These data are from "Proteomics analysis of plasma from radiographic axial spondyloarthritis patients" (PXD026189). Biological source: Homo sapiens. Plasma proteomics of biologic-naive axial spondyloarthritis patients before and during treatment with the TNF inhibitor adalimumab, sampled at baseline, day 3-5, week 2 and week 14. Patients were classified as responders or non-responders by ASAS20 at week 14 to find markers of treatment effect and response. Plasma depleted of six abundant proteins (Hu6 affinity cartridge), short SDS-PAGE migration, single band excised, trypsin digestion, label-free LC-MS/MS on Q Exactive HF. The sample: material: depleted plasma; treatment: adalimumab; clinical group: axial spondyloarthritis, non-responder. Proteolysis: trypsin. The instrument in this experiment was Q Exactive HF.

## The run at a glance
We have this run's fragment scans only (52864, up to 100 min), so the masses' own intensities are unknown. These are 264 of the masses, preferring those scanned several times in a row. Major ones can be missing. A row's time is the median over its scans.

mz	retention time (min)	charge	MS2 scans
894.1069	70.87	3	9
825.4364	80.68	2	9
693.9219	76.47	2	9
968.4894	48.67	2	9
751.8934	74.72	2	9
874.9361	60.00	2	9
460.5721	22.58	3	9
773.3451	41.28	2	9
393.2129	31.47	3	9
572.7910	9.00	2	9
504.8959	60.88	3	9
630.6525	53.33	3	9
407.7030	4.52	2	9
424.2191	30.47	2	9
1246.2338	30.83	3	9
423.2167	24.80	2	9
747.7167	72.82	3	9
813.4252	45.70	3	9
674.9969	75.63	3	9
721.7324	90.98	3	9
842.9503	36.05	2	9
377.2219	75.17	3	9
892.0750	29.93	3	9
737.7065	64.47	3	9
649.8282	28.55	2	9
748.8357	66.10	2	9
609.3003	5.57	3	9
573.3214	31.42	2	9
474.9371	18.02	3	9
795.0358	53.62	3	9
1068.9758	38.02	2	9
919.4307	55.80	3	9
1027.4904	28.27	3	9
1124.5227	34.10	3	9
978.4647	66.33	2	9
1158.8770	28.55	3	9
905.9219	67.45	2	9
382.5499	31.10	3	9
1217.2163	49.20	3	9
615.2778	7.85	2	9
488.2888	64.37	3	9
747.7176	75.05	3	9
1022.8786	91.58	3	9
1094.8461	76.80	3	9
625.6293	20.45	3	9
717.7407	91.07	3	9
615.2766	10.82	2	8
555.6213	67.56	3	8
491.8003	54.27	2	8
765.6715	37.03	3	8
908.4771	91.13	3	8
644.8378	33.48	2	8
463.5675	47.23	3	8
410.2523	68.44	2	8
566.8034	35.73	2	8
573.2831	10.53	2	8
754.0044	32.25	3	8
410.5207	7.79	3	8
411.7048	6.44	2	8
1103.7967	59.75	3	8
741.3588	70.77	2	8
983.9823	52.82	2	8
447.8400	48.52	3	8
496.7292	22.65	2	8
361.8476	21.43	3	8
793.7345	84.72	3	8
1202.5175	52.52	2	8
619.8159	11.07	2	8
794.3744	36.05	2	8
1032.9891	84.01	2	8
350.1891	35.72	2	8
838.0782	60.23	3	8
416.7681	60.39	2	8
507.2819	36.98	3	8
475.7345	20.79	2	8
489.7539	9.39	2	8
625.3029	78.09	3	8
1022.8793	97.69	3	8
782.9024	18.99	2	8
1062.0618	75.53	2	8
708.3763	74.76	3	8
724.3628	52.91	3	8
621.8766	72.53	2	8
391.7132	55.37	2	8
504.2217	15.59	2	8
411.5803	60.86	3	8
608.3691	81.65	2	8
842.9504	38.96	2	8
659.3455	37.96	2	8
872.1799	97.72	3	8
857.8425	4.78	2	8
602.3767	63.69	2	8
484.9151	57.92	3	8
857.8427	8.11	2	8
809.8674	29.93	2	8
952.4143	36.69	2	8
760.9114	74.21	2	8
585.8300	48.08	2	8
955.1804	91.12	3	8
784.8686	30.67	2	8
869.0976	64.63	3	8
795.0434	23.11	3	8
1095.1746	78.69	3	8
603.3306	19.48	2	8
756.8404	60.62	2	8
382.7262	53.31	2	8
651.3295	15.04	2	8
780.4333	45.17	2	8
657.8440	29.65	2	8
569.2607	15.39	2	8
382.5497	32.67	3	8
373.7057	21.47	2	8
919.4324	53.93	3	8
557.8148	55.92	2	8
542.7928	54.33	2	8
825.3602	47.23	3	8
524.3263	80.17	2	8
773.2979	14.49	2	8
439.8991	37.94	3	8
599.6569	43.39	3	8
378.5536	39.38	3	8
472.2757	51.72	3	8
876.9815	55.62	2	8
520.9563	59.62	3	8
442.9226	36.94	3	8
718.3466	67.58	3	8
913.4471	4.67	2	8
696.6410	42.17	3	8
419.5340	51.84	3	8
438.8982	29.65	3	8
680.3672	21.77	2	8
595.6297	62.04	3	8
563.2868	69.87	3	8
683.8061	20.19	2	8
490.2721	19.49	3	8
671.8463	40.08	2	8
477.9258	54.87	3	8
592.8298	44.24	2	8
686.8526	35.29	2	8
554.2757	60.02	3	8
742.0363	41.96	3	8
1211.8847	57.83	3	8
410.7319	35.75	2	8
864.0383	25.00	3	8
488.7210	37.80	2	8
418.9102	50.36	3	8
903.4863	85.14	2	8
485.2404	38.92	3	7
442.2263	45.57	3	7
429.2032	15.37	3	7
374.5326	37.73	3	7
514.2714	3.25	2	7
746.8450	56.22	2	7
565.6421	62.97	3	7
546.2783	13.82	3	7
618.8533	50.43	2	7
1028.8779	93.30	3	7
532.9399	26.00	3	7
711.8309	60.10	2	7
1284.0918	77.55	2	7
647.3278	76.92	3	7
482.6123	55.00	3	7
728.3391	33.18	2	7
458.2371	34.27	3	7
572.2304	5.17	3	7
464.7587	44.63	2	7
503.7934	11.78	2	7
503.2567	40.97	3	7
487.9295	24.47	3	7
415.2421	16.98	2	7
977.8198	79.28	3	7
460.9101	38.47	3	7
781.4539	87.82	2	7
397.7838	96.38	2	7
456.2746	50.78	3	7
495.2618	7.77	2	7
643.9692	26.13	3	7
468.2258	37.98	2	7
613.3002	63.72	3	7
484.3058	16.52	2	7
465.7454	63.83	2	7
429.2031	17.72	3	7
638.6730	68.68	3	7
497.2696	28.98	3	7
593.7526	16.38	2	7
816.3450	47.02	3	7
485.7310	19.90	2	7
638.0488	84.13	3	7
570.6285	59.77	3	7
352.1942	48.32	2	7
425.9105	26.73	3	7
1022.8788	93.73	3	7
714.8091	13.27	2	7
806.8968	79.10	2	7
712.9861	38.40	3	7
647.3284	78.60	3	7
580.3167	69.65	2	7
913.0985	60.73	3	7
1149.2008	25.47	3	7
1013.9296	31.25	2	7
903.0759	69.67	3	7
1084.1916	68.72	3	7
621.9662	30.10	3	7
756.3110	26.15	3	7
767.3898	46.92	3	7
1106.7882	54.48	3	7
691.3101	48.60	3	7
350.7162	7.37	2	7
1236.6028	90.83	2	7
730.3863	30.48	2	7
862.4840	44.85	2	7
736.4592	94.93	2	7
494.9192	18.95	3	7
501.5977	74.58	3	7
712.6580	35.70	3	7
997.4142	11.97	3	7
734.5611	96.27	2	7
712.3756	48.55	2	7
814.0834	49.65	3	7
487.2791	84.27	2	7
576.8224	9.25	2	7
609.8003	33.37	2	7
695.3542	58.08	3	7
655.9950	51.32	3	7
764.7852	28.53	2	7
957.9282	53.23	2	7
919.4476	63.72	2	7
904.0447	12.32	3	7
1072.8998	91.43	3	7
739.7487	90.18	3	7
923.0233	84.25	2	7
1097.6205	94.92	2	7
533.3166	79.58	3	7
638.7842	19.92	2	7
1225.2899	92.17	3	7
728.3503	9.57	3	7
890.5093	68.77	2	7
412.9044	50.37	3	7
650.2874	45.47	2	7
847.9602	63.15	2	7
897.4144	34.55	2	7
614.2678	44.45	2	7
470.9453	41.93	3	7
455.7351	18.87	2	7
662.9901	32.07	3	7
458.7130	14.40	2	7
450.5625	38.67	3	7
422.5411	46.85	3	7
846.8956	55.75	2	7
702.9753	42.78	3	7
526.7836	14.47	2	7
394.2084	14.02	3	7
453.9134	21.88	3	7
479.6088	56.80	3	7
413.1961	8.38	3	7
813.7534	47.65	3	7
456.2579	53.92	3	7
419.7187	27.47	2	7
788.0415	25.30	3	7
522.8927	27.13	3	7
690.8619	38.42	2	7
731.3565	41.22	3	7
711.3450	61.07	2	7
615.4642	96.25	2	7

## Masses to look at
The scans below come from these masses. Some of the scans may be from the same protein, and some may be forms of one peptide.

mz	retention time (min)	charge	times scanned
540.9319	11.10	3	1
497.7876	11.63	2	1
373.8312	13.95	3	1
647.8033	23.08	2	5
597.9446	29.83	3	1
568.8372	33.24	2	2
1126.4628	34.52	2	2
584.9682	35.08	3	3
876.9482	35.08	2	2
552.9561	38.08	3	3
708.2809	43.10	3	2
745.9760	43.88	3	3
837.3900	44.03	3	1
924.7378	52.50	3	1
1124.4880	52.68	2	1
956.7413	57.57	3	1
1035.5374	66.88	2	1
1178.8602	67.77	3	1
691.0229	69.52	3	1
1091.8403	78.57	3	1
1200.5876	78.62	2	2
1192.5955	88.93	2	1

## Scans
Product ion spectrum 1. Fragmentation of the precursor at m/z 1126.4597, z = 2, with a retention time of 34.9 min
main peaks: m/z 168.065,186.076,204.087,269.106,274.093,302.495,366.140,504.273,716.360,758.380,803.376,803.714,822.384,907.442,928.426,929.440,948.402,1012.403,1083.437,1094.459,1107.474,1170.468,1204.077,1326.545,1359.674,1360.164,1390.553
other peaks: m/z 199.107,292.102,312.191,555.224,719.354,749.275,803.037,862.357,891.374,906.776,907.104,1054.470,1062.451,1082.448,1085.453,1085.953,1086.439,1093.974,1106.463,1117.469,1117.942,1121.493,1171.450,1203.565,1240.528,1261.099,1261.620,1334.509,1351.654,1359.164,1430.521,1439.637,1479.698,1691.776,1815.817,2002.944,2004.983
Candidate sequences:
1. KEDSC(cam)Q(deam)LGYSAGPC(cam)MGM(ox)TSR (prob. 0.45)
2. KEDSC(cam)Q(deam)LGYSAGPC(cam)M(ox)GMTSR (prob. 0.35)
3. something else (prob. 0.20)
Positional isomers that this scan does not fully resolve.
Identified fragments, taking the likeliest candidate: 749.275 b6, 862.357 b7, 891.374 y8-CH4SO, 948.402 y9-CH4SO, 1012.403 y9, 1082.448 b9, 1083.437 y10, 1094.459 parent-CH4SO^2, 1106.463 y11-CH4SO, 1117.942 parent-NH3^2, 1170.468 y11, 1240.528 b11, 1390.553 y13, 1439.637 y14-CH4SO

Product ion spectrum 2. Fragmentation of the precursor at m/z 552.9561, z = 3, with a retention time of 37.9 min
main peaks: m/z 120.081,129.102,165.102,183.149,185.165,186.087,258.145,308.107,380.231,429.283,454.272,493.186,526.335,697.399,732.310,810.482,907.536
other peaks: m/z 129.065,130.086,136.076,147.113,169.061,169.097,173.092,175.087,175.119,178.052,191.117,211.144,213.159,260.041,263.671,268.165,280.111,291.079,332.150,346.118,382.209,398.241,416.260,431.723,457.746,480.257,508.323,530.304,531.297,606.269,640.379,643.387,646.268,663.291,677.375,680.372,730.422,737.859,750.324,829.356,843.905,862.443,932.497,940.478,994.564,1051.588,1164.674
Candidate sequences:
1. FC(cam)GQLGSPLGNPPGKK (prob. 0.99)
Identified fragments: 120.081 imm(F), 129.102 y1-H2O, 130.086 y1-NH3, 147.113 y1, 183.149 internal PL-CO, 186.087 internal GQ, 211.144 internal PL, 258.145 internal LGS, 263.671 y5^2, 268.165 internal PLG, 280.111 a2, 308.107 b2, 346.118 internal C(cam)GQ, 380.231 internal PPGK, 382.209 internal PLGN, 429.283 y4, 454.272 y9^2, 493.186 b4, 526.335 y5, 606.269 b5, 640.379 y6, 646.268 b6-NH3, 663.291 b6, 680.372 y7-NH3, 697.399 y7, 732.310 b7-H2O, 750.324 b7, 810.482 y8, 907.536 y9, 994.564 y10, 1051.588 y11, 1164.674 y12

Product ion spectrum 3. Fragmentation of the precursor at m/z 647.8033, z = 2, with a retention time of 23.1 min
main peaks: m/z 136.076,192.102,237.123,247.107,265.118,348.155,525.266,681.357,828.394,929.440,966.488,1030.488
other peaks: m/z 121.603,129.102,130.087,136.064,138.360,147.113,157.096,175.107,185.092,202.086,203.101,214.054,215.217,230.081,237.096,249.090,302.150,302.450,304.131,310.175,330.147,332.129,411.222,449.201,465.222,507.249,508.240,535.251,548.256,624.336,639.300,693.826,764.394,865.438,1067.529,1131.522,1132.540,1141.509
Candidate sequences:
1. YTTTM(ox)GVNTYK (prob. 0.99)
Identified fragments: 129.102 y1-H2O, 130.087 y1-NH3, 136.076 imm(Y), 147.113 y1, 157.096 internal GV, 175.107 internal TT-CO, 185.092 internal TT-H2O, 203.101 internal TT, 237.123 a2, 247.107 b2-H2O, 249.090 internal TM(ox), 265.118 b2, 304.131 internal M(ox)GV, 310.175 y2, 348.155 b3-H2O, 411.222 y3, 449.201 b4-H2O, 465.222 y8^2, 508.240 y4-NH3, 525.266 y4, 624.336 y5, 681.357 y6, 764.394 y7-CH4SO, 828.394 y7, 865.438 y8-CH4SO, 929.440 y8, 966.488 y9-CH4SO, 1030.488 y9, 1067.529 y10-CH4SO

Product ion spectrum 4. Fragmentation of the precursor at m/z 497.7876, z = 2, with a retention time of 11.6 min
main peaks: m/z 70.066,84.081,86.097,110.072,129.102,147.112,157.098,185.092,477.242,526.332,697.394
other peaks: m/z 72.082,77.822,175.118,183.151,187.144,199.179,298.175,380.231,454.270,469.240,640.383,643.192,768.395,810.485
Compared with scan 2, the neutral mass is about 662.29 Da lighter. The peaks in common include that scan's y1, y5, y6, y7, y8 and y9^2.
Candidate sequences:
1. SPLGNPPGKK (prob. 0.99)
Identified fragments: 70.066 imm(P), 84.081 imm(K-NH3), 86.097 imm(L/I), 129.102 y1-H2O, 147.112 y1, 157.098 a2, 185.092 b2, 298.175 b3, 454.270 y9^2, 469.240 b5, 526.332 y5, 640.383 y6, 697.394 y7, 810.485 y8

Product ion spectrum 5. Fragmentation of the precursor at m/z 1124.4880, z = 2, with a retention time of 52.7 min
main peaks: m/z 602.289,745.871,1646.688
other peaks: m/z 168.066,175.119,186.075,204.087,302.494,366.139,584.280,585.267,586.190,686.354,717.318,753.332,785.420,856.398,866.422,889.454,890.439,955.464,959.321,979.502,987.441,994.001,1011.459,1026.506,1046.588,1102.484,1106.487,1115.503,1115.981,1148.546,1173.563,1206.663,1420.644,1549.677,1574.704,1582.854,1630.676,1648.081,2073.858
Candidate sequences:
1. (pyro)-QDAC(cam)QGDSGGVFAVRDPNTDR (prob. 0.90)
Identified fragments: 175.119 y1, 584.280 y5-H2O, 585.267 y5-NH3, 586.190 b5, 602.289 y5, 717.318 y6, 745.871 y14^2, 856.398 y7-NH3, 955.464 y8-NH3, 959.321 b10, 1011.459 y19^2, 1026.506 y9-NH3, 1115.981 parent-NH3^2, 1173.563 y10-NH3, 1646.688 b16, 2073.858 b20

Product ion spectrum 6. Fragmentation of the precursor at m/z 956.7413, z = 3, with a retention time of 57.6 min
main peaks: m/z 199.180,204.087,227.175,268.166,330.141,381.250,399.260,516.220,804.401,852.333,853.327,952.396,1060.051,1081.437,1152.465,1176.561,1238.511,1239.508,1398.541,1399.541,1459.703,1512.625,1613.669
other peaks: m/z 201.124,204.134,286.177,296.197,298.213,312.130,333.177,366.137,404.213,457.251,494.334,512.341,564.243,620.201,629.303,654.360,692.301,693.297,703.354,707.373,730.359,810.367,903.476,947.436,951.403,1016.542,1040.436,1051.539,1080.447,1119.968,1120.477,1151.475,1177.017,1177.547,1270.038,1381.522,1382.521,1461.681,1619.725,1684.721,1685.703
Candidate sequences:
1. NSQWIC(cam)SN(deam)EEC(cam)PGEC(cam)LVTGQSHFK (prob. 0.80)
2. something else (prob. 0.20)
Identified fragments: 312.130 b3-H2O, 330.141 b3, 516.220 b4, 629.303 b5, 703.354 y6, 730.359 y13^2, 804.401 y7, 810.367 y14^2, 903.476 y8, 1016.542 y9, 1040.436 y18^2, 1120.477 y19^2, 1176.561 y10, 1177.017 y20^2, 1270.038 y21^2, 1459.703 y13, 1619.725 y14

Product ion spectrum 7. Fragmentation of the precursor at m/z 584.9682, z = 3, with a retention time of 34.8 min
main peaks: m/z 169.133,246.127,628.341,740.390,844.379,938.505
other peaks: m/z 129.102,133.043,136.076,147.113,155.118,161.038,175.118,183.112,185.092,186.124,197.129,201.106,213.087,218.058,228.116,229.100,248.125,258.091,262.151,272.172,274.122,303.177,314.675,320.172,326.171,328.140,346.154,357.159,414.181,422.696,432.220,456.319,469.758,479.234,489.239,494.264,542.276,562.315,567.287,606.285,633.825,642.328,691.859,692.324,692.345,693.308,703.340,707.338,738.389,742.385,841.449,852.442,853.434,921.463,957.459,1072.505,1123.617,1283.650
Candidate sequences:
1. C(cam)LPVC(cam)GKPVNPVEQR (prob. 0.99)
Identified fragments: 133.043 a1, 169.133 internal PV-CO, 175.118 y1, 186.124 internal GK, 197.129 internal PV, 218.058 internal C(cam)G, 246.127 a2, 274.122 b2, 303.177 y2, 314.675 y5^2, 326.171 internal PVE, 346.154 internal C(cam)GK, 357.159 internal PVC(cam), 414.181 internal PVC(cam)G, 432.220 y3, 469.758 y8^2, 542.276 internal PVC(cam)GK, 562.315 y10^2, 628.341 y5, 642.328 y11^2, 691.859 y12^2, 740.390 y13^2, 742.385 y6, 841.449 y7, 938.505 y8, 1123.617 y10, 1283.650 y11

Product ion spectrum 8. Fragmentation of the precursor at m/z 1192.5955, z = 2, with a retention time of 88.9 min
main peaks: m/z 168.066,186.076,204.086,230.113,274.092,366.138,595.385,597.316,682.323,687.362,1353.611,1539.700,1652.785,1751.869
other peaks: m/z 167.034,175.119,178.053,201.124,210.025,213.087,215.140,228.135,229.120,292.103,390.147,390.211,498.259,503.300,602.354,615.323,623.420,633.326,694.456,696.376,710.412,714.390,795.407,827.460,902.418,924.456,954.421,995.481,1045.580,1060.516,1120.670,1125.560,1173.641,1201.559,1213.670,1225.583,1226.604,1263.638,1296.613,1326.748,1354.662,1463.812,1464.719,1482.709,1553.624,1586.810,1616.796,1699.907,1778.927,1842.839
Candidate sequences:
1. MTVSTLVLGEGATEAEISMTSTR (prob. 0.90)
Identified fragments: 175.119 y1, 230.113 internal GAT, 615.323 b6-H2O, 633.326 b6, 682.323 y6, 714.390 b7-H2O, 795.407 y7, 827.460 b8-H2O, 924.456 y8, 995.481 y9, 1225.583 y11, 1296.613 y12, 1353.611 y13, 1539.700 y15, 1652.785 y16, 1751.869 y17

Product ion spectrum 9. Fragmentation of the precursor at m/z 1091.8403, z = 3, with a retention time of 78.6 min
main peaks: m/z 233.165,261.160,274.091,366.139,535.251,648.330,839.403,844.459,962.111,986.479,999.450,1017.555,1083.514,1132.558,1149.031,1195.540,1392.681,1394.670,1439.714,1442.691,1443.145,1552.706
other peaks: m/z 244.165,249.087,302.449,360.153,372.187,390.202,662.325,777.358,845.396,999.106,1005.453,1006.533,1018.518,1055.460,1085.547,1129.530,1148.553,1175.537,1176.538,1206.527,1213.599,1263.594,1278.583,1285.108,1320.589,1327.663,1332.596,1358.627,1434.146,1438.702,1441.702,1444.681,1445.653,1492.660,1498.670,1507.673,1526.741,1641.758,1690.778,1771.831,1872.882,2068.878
Candidate sequences:
1. FLEPFDIDDHQQVHC(cam)PYDQLQIYAN(-nh3)GK (prob. 0.70)
2. something else (prob. 0.30)
Identified fragments: 233.165 a2, 261.160 b2, 360.153 internal PFD, 372.187 y4, 390.202 b3, 535.251 y5, 648.330 y6, 845.396 y14^2, 1132.558 y10, 1149.031 y19^2, 1206.527 y20^2, 1278.583 y11-NH3, 1320.589 y22^2, 1392.681 y12, 1434.146 y24-NH3^2, 1443.145 b23-NH3^2, 1498.670 y25-NH3^2, 1552.706 y13, 1771.831 y15-NH3

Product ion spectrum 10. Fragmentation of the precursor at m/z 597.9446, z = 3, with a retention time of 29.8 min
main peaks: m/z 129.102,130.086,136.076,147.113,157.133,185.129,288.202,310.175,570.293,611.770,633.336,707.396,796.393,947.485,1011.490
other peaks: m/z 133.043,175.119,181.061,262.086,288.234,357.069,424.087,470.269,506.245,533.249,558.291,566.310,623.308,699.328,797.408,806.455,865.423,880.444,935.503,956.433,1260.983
Candidate sequences:
1. ARIQ(deam)YYC(cam)HEPYYK (prob. 0.95)
Identified fragments: 129.102 y1-H2O, 130.086 y1-NH3, 133.043 imm(C(cam)), 136.076 imm(Y), 147.113 y1, 310.175 y2, 470.269 b4, 570.293 y4, 611.770 b9^2, 633.336 b5, 699.328 y5, 796.393 b6, 956.433 b7

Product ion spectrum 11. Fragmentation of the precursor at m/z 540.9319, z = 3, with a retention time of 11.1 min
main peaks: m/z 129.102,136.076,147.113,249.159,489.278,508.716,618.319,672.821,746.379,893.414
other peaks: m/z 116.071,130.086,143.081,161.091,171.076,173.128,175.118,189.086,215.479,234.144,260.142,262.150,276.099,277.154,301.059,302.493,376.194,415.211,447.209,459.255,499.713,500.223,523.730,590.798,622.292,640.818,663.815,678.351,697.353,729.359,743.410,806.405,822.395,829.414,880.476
Candidate sequences:
1. YLTSEM(ox)HGARPGASK (prob. 0.99)
Identified fragments: 129.102 y1-H2O, 130.086 y1-NH3, 136.076 imm(Y), 147.113 y1, 161.091 internal TS-CO, 171.076 internal TS-H2O, 189.086 internal TS, 234.144 y2, 249.159 a2, 277.154 b2, 459.255 y5, 622.292 y12^2, 640.818 y13-CH4SO^2, 663.815 y13-H2O^2, 672.821 y13^2, 729.359 y14^2, 743.410 y8, 880.476 y9

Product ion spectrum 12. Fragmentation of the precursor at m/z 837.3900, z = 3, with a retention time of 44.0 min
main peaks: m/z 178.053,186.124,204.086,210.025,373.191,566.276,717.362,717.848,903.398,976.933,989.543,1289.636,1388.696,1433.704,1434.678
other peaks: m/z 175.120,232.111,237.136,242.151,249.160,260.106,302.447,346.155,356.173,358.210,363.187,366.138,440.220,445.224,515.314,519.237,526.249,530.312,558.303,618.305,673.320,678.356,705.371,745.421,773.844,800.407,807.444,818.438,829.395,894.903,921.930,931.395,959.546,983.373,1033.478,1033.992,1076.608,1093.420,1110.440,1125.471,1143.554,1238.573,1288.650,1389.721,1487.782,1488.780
Candidate sequences:
1. GKC(cam)VLFPYGGC(cam)QGNGNKFYSEK (prob. 0.90)
Identified fragments: 186.124 b2, 346.155 b3, 358.210 internal LFP, 363.187 y3, 373.191 internal C(cam)VL, 445.224 b4, 526.249 y4, 530.312 a5, 558.303 b5, 673.320 y5, 705.371 b6, 903.398 y16^2, 976.933 y17^2, 1033.478 y18^2, 1143.554 y10

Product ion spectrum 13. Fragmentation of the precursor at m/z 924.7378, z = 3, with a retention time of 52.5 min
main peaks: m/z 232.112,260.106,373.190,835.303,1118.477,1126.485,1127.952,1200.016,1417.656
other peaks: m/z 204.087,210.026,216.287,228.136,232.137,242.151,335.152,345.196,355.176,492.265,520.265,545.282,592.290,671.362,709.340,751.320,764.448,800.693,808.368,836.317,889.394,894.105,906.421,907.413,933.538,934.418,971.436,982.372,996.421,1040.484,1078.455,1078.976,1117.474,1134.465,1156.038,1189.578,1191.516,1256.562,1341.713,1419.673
Candidate sequences:
1. C(cam)VLFPYGGC(cam)QGN(deam)GNKFYSEKEC(cam)R isolated at M+1 (prob. 0.90)
Identified fragments: 232.112 a2, 260.106 b2, 335.152 y2, 345.196 a3, 355.176 b3-H2O, 373.190 b3, 492.265 a4, 520.265 b4, 592.290 y4, 709.340 y11^2, 808.368 y6, 971.436 y7, 996.421 y17^2, 1117.474 y19-H2O^2, 1118.477 y8, 1126.485 y19^2, 1191.516 y20-NH3^2, 1200.016 y20^2, 1256.562 y21^2, 1417.656 y11

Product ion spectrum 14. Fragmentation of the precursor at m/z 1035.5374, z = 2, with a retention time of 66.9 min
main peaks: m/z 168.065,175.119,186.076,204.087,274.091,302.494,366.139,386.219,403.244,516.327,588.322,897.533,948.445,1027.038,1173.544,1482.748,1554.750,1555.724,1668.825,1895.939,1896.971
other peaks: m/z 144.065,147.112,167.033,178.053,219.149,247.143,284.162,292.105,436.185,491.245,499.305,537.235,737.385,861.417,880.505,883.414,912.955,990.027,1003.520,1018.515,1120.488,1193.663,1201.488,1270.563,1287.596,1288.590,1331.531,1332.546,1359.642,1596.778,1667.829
Candidate sequences:
1. FVRLPVANPQAC(cam)ENWLR (prob. 0.99)
Identified fragments: 175.119 y1, 219.149 a2, 247.143 b2, 386.219 b3-NH3, 403.244 b3, 499.305 b4-NH3, 516.327 b4, 588.322 y4, 880.505 b8-NH3, 883.414 b15-NH3^2, 897.533 b8, 948.445 y7, 1027.038 parent-NH3^2, 1173.544 y9, 1193.663 b11, 1270.563 y10-NH3, 1287.596 y10, 1288.590 y10 M+1, 1482.748 b13, 1554.750 y13, 1596.778 b14, 1667.829 y14, 1895.939 b16

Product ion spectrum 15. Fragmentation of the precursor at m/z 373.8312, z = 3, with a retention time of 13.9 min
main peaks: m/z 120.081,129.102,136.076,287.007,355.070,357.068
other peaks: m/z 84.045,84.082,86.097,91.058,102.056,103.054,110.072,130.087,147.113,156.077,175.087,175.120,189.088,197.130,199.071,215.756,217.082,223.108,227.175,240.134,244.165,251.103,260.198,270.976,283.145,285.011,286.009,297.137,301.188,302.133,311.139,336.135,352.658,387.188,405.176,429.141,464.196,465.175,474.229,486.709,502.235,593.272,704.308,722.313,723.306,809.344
Candidate sequences:
1. FYSEKEC(cam)R(cit) (prob. 0.35)
2. something else (prob. 0.65)
Identified fragments: 84.045 imm(E-H2O), 84.082 imm(K-NH3), 102.056 imm(E), 120.081 imm(F), 136.076 imm(Y), 189.088 internal SE-CO, 199.071 internal SE-H2O, 217.082 internal SE, 223.108 internal YS-CO, 251.103 internal YS, 283.145 a2, 297.137 y4^2, 311.139 b2, 336.135 y2, 352.658 y5-H2O^2, 387.188 internal EKE, 405.176 y6^2, 465.175 y3, 486.709 y7^2, 593.272 y4, 704.308 y5-H2O, 722.313 y5, 809.344 y6

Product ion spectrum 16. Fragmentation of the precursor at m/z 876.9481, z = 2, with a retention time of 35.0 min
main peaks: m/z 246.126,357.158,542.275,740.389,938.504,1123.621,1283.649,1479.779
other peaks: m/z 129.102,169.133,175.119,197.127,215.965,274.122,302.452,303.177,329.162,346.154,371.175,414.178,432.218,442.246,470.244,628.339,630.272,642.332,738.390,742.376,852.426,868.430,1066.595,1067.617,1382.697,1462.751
Same neutral mass as scan 7, at another charge and at about the same time. The peaks in common include scan 7's y3, y5, y6, y8, y10, y11, y11^2 and y13^2.
Candidate sequences:
1. C(cam)LPVC(cam)GKPVNPVEQR (prob. 0.99)
Identified fragments: 169.133 internal PV-CO, 175.119 y1, 197.127 internal PV, 246.126 a2, 274.122 b2, 303.177 y2, 346.154 internal C(cam)GK, 357.158 internal PVC(cam), 371.175 b3, 414.178 internal PVC(cam)G, 432.218 y3, 442.246 a4, 470.244 b4, 542.275 internal PVC(cam)GK, 628.339 y5, 630.272 b5, 642.332 y11^2, 740.389 y13^2, 742.376 y6, 868.430 parent-NH3^2, 938.504 y8, 1066.595 y9, 1123.621 y10, 1283.649 y11, 1462.751 y13-NH3, 1479.779 y13

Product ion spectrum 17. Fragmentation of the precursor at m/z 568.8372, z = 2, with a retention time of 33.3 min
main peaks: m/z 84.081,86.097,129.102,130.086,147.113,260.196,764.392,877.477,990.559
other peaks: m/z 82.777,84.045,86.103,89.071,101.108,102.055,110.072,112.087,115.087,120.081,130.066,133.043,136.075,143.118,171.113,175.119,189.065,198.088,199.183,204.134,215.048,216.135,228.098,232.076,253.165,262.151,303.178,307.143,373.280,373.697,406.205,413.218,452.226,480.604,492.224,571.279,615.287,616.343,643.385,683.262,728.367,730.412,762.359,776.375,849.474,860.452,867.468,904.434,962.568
Candidate sequences:
1. LRYTTEIIK (prob. 0.95)
Identified fragments: 84.045 imm(E-H2O), 84.081 imm(K-NH3), 86.097 imm(L/I), 101.108 imm(K), 102.055 imm(E), 112.087 imm(R-NH3), 129.102 y1-H2O, 130.086 y1-NH3, 136.075 imm(Y), 147.113 y1, 253.165 b2-NH3, 260.196 y2, 373.280 y3, 373.697 b6-H2O^2, 764.392 b6, 849.474 y7-H2O, 860.452 b7-NH3, 877.477 b7, 962.568 a8, 990.559 b8

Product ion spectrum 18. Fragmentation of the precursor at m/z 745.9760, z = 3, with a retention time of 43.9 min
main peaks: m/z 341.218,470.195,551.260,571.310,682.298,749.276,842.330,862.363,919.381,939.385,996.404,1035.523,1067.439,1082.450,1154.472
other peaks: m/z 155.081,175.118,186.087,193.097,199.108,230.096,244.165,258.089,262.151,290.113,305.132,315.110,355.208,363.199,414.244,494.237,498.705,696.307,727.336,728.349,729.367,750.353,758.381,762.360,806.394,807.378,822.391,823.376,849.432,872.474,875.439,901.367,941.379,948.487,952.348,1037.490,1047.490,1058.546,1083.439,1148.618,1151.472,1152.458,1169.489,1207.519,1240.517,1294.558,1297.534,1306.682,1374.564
Candidate sequences:
1. KEDSC(cam)Q(deam)LGYSAGPC(cam)MGMTSR (prob. 0.95)
Identified fragments: 155.081 internal GP, 175.118 y1, 230.096 internal PC(cam)-CO, 258.089 internal PC(cam), 262.151 y2, 315.110 internal GPC(cam), 363.199 y3, 470.195 y8^2, 494.237 y4, 498.705 y9^2, 551.260 y5, 682.298 y6, 749.276 b6, 842.330 y7, 862.363 b7, 901.367 b8-H2O, 919.381 b8, 939.385 y8, 996.404 y9, 1067.439 y10, 1082.450 b9, 1151.472 b10-H2O, 1152.458 b10-NH3, 1154.472 y11, 1169.489 b10, 1240.517 b11, 1297.534 b12, 1374.564 y13

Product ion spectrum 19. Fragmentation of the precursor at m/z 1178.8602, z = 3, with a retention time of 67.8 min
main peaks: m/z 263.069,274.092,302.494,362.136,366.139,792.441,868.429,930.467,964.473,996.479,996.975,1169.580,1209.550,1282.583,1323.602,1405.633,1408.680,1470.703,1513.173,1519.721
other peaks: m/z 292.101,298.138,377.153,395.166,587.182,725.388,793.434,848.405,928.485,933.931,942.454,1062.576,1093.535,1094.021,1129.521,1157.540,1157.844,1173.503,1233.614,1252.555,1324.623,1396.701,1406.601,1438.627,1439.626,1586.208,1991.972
Candidate sequences:
1. M(ox)DVFSQNMFC(cam)AGHPSLKQDAC(cam)QGDSGGVFAVR isolated at M+2 (prob. 0.85)
2. something else (prob. 0.15)
Identified fragments: 263.069 b2, 298.138 b3-CH4SO, 362.136 b3, 792.441 y8, 964.473 y10, 996.479 y19^2, 996.975 y19^2 M+1, 1252.555 y12, 1282.583 y24^2, 1323.602 y13, 1438.627 y14, 1439.626 y14 M+1, 1586.208 y29^2, 1991.972 y19

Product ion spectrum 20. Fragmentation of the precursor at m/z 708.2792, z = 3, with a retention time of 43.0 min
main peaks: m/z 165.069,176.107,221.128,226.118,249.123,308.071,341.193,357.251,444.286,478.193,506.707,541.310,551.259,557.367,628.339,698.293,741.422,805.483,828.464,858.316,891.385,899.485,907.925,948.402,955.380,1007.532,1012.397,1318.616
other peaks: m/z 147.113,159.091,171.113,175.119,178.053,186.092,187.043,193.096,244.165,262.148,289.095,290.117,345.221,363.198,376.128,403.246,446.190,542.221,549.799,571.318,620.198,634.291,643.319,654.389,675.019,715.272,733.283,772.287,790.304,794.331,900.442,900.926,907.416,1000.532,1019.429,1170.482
Compared with scan 18, the neutral mass is about 113.09 Da lighter. The peaks in common include that scan's y1, y2, y3 and y5.
Candidate sequences:
1. EDSC(cam)QLGYSAGPC(cam)M(ox)GMTSR (prob. 0.98)
Identified fragments: 175.119 y1, 226.118 internal AGP, 262.148 y2, 290.117 internal GMT, 363.198 y3, 376.128 internal SC(cam)Q, 478.193 y8^2, 506.707 y9^2, 542.221 y10^2, 551.259 y5, 620.198 b5, 698.293 y6, 715.272 b6-H2O, 733.283 b6, 772.287 b7-H2O, 790.304 b7, 794.331 y7-CH4SO, 858.316 y7, 891.385 y8-CH4SO, 948.402 y9-CH4SO, 955.380 y8, 1012.397 y9, 1170.482 y11

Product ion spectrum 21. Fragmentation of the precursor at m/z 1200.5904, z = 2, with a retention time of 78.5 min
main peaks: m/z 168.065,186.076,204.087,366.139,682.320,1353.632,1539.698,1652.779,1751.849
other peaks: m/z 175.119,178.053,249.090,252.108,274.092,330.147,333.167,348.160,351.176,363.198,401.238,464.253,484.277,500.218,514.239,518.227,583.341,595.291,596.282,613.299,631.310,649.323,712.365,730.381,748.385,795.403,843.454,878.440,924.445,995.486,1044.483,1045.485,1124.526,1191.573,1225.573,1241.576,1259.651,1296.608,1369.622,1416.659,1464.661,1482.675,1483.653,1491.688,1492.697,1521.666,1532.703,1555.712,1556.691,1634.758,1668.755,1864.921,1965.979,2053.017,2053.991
Relative to scan 8, this peptide measures about 15.99 Da heavier. The peaks in common include scan 8's y8, y9, y11, y12, y13, y15, y16 and y17. Shifted by that mass: scan 8's b6 to 649.323.
Candidate sequences:
1. M(ox)TVSTLVLGEGATEAEISMTSTR (prob. 0.99)
Identified fragments: 175.119 y1, 249.090 b2, 330.147 b3-H2O, 348.160 b3, 363.198 y3, 401.238 internal VSTL, 518.227 b5-H2O, 595.291 y5, 631.310 b6-H2O, 649.323 b6, 682.320 y6, 730.381 b7-H2O, 748.385 b7, 795.403 y7, 924.445 y8, 995.486 y9, 1124.526 y10, 1191.573 parent-H2O^2, 1225.573 y11, 1296.608 y12, 1353.632 y13, 1464.661 y14-H2O, 1482.675 y14, 1539.698 y15, 1634.758 y16-H2O, 1652.779 y16, 1751.849 y17, 1864.921 y18, 1965.979 y19, 2053.017 y20

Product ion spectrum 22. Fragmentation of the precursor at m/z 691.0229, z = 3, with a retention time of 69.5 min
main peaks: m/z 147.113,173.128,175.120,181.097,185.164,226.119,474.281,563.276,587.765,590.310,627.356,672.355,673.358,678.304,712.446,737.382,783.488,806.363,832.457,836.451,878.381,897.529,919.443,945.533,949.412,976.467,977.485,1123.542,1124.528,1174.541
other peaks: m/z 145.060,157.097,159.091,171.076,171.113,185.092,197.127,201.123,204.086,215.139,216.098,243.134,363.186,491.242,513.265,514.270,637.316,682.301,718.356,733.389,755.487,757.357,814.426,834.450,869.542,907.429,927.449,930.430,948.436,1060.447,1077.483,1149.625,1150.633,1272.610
Relative to scan 14, the neutral mass is about 0.99 Da heavier. Recurring here: scan 14's b8 and y1. Shifted by that mass: that scan's y7 to 949.412, y9 to 1174.541.
Candidate sequences:
1. FVRLPVANPQAC(cam)EN(deam)WLR (prob. 0.98)
Identified fragments: 159.091 imm(W), 175.120 y1, 474.281 y3, 587.765 y9^2, 712.446 b6, 718.356 y5, 755.487 a7, 783.488 b7, 878.381 y6, 897.529 b8, 949.412 y7, 1060.447 y8-NH3, 1077.483 y8, 1174.541 y9

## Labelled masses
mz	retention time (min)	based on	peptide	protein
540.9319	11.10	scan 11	YLTSEM(ox)HGARPGASK	VWF
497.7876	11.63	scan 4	SPLGNPPGKK	C1R
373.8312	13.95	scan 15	FYSEKEC(cam)R(cit) (only a guess)	AMBP, if the peptide is right
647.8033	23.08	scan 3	YTTTM(ox)GVNTYK	C1R
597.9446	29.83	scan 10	ARIQ(deam)YYC(cam)HEPYYK	C1R
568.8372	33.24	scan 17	LRYTTEIIK	C1R
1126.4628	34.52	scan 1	KEDSC(cam)Q(deam)LGYSAGPC(cam)MGM(ox)TSR (only a guess)	AMBP, if the peptide is right
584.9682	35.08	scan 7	C(cam)LPVC(cam)GKPVNPVEQR	C1R
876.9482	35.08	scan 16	C(cam)LPVC(cam)GKPVNPVEQR	C1R
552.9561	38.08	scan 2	FC(cam)GQLGSPLGNPPGKK	C1R
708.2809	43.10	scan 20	EDSC(cam)QLGYSAGPC(cam)M(ox)GMTSR	AMBP
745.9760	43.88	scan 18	KEDSC(cam)Q(deam)LGYSAGPC(cam)MGMTSR	AMBP
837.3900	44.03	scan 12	GKC(cam)VLFPYGGC(cam)QGNGNKFYSEK	AMBP
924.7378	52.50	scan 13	C(cam)VLFPYGGC(cam)QGN(deam)GNKFYSEKEC(cam)R isolated at M+1	AMBP
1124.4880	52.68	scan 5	(pyro)-QDAC(cam)QGDSGGVFAVRDPNTDR	C1R
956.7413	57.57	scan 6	NSQWIC(cam)SN(deam)EEC(cam)PGEC(cam)LVTGQSHFK (uncertain)	VWF, if the peptide is right
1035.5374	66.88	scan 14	FVRLPVANPQAC(cam)ENWLR	C1R
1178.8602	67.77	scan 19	M(ox)DVFSQNMFC(cam)AGHPSLKQDAC(cam)QGDSGGVFAVR isolated at M+2	C1R
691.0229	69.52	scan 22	FVRLPVANPQAC(cam)EN(deam)WLR	C1R
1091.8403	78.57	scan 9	FLEPFDIDDHQQVHC(cam)PYDQLQIYAN(-nh3)GK (uncertain)	C1R, if the peptide is right
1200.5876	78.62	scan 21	M(ox)TVSTLVLGEGATEAEISMTSTR	AMBP
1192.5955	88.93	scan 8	MTVSTLVLGEGATEAEISMTSTR	AMBP

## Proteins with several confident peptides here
- Scans 2, 3, 4, 5, 7, 10, 14, 16, 17, 19 and 22: 9 peptides of Complement C1r subcomponent (C1R, P00736). These scans cover residues 88-103, 300-308, 389-412, 447-461, 609-625 and 630-667 of its 705 residues. Scan 9 may belong here too.
- Scans 8, 12, 13, 18, 20 and 21: 5 peptides of Protein AMBP (AMBP, P02760). These scans cover residues 63-85, 227-246 and 310-334 of its 352 residues. Scans 1 and 15 may belong here too.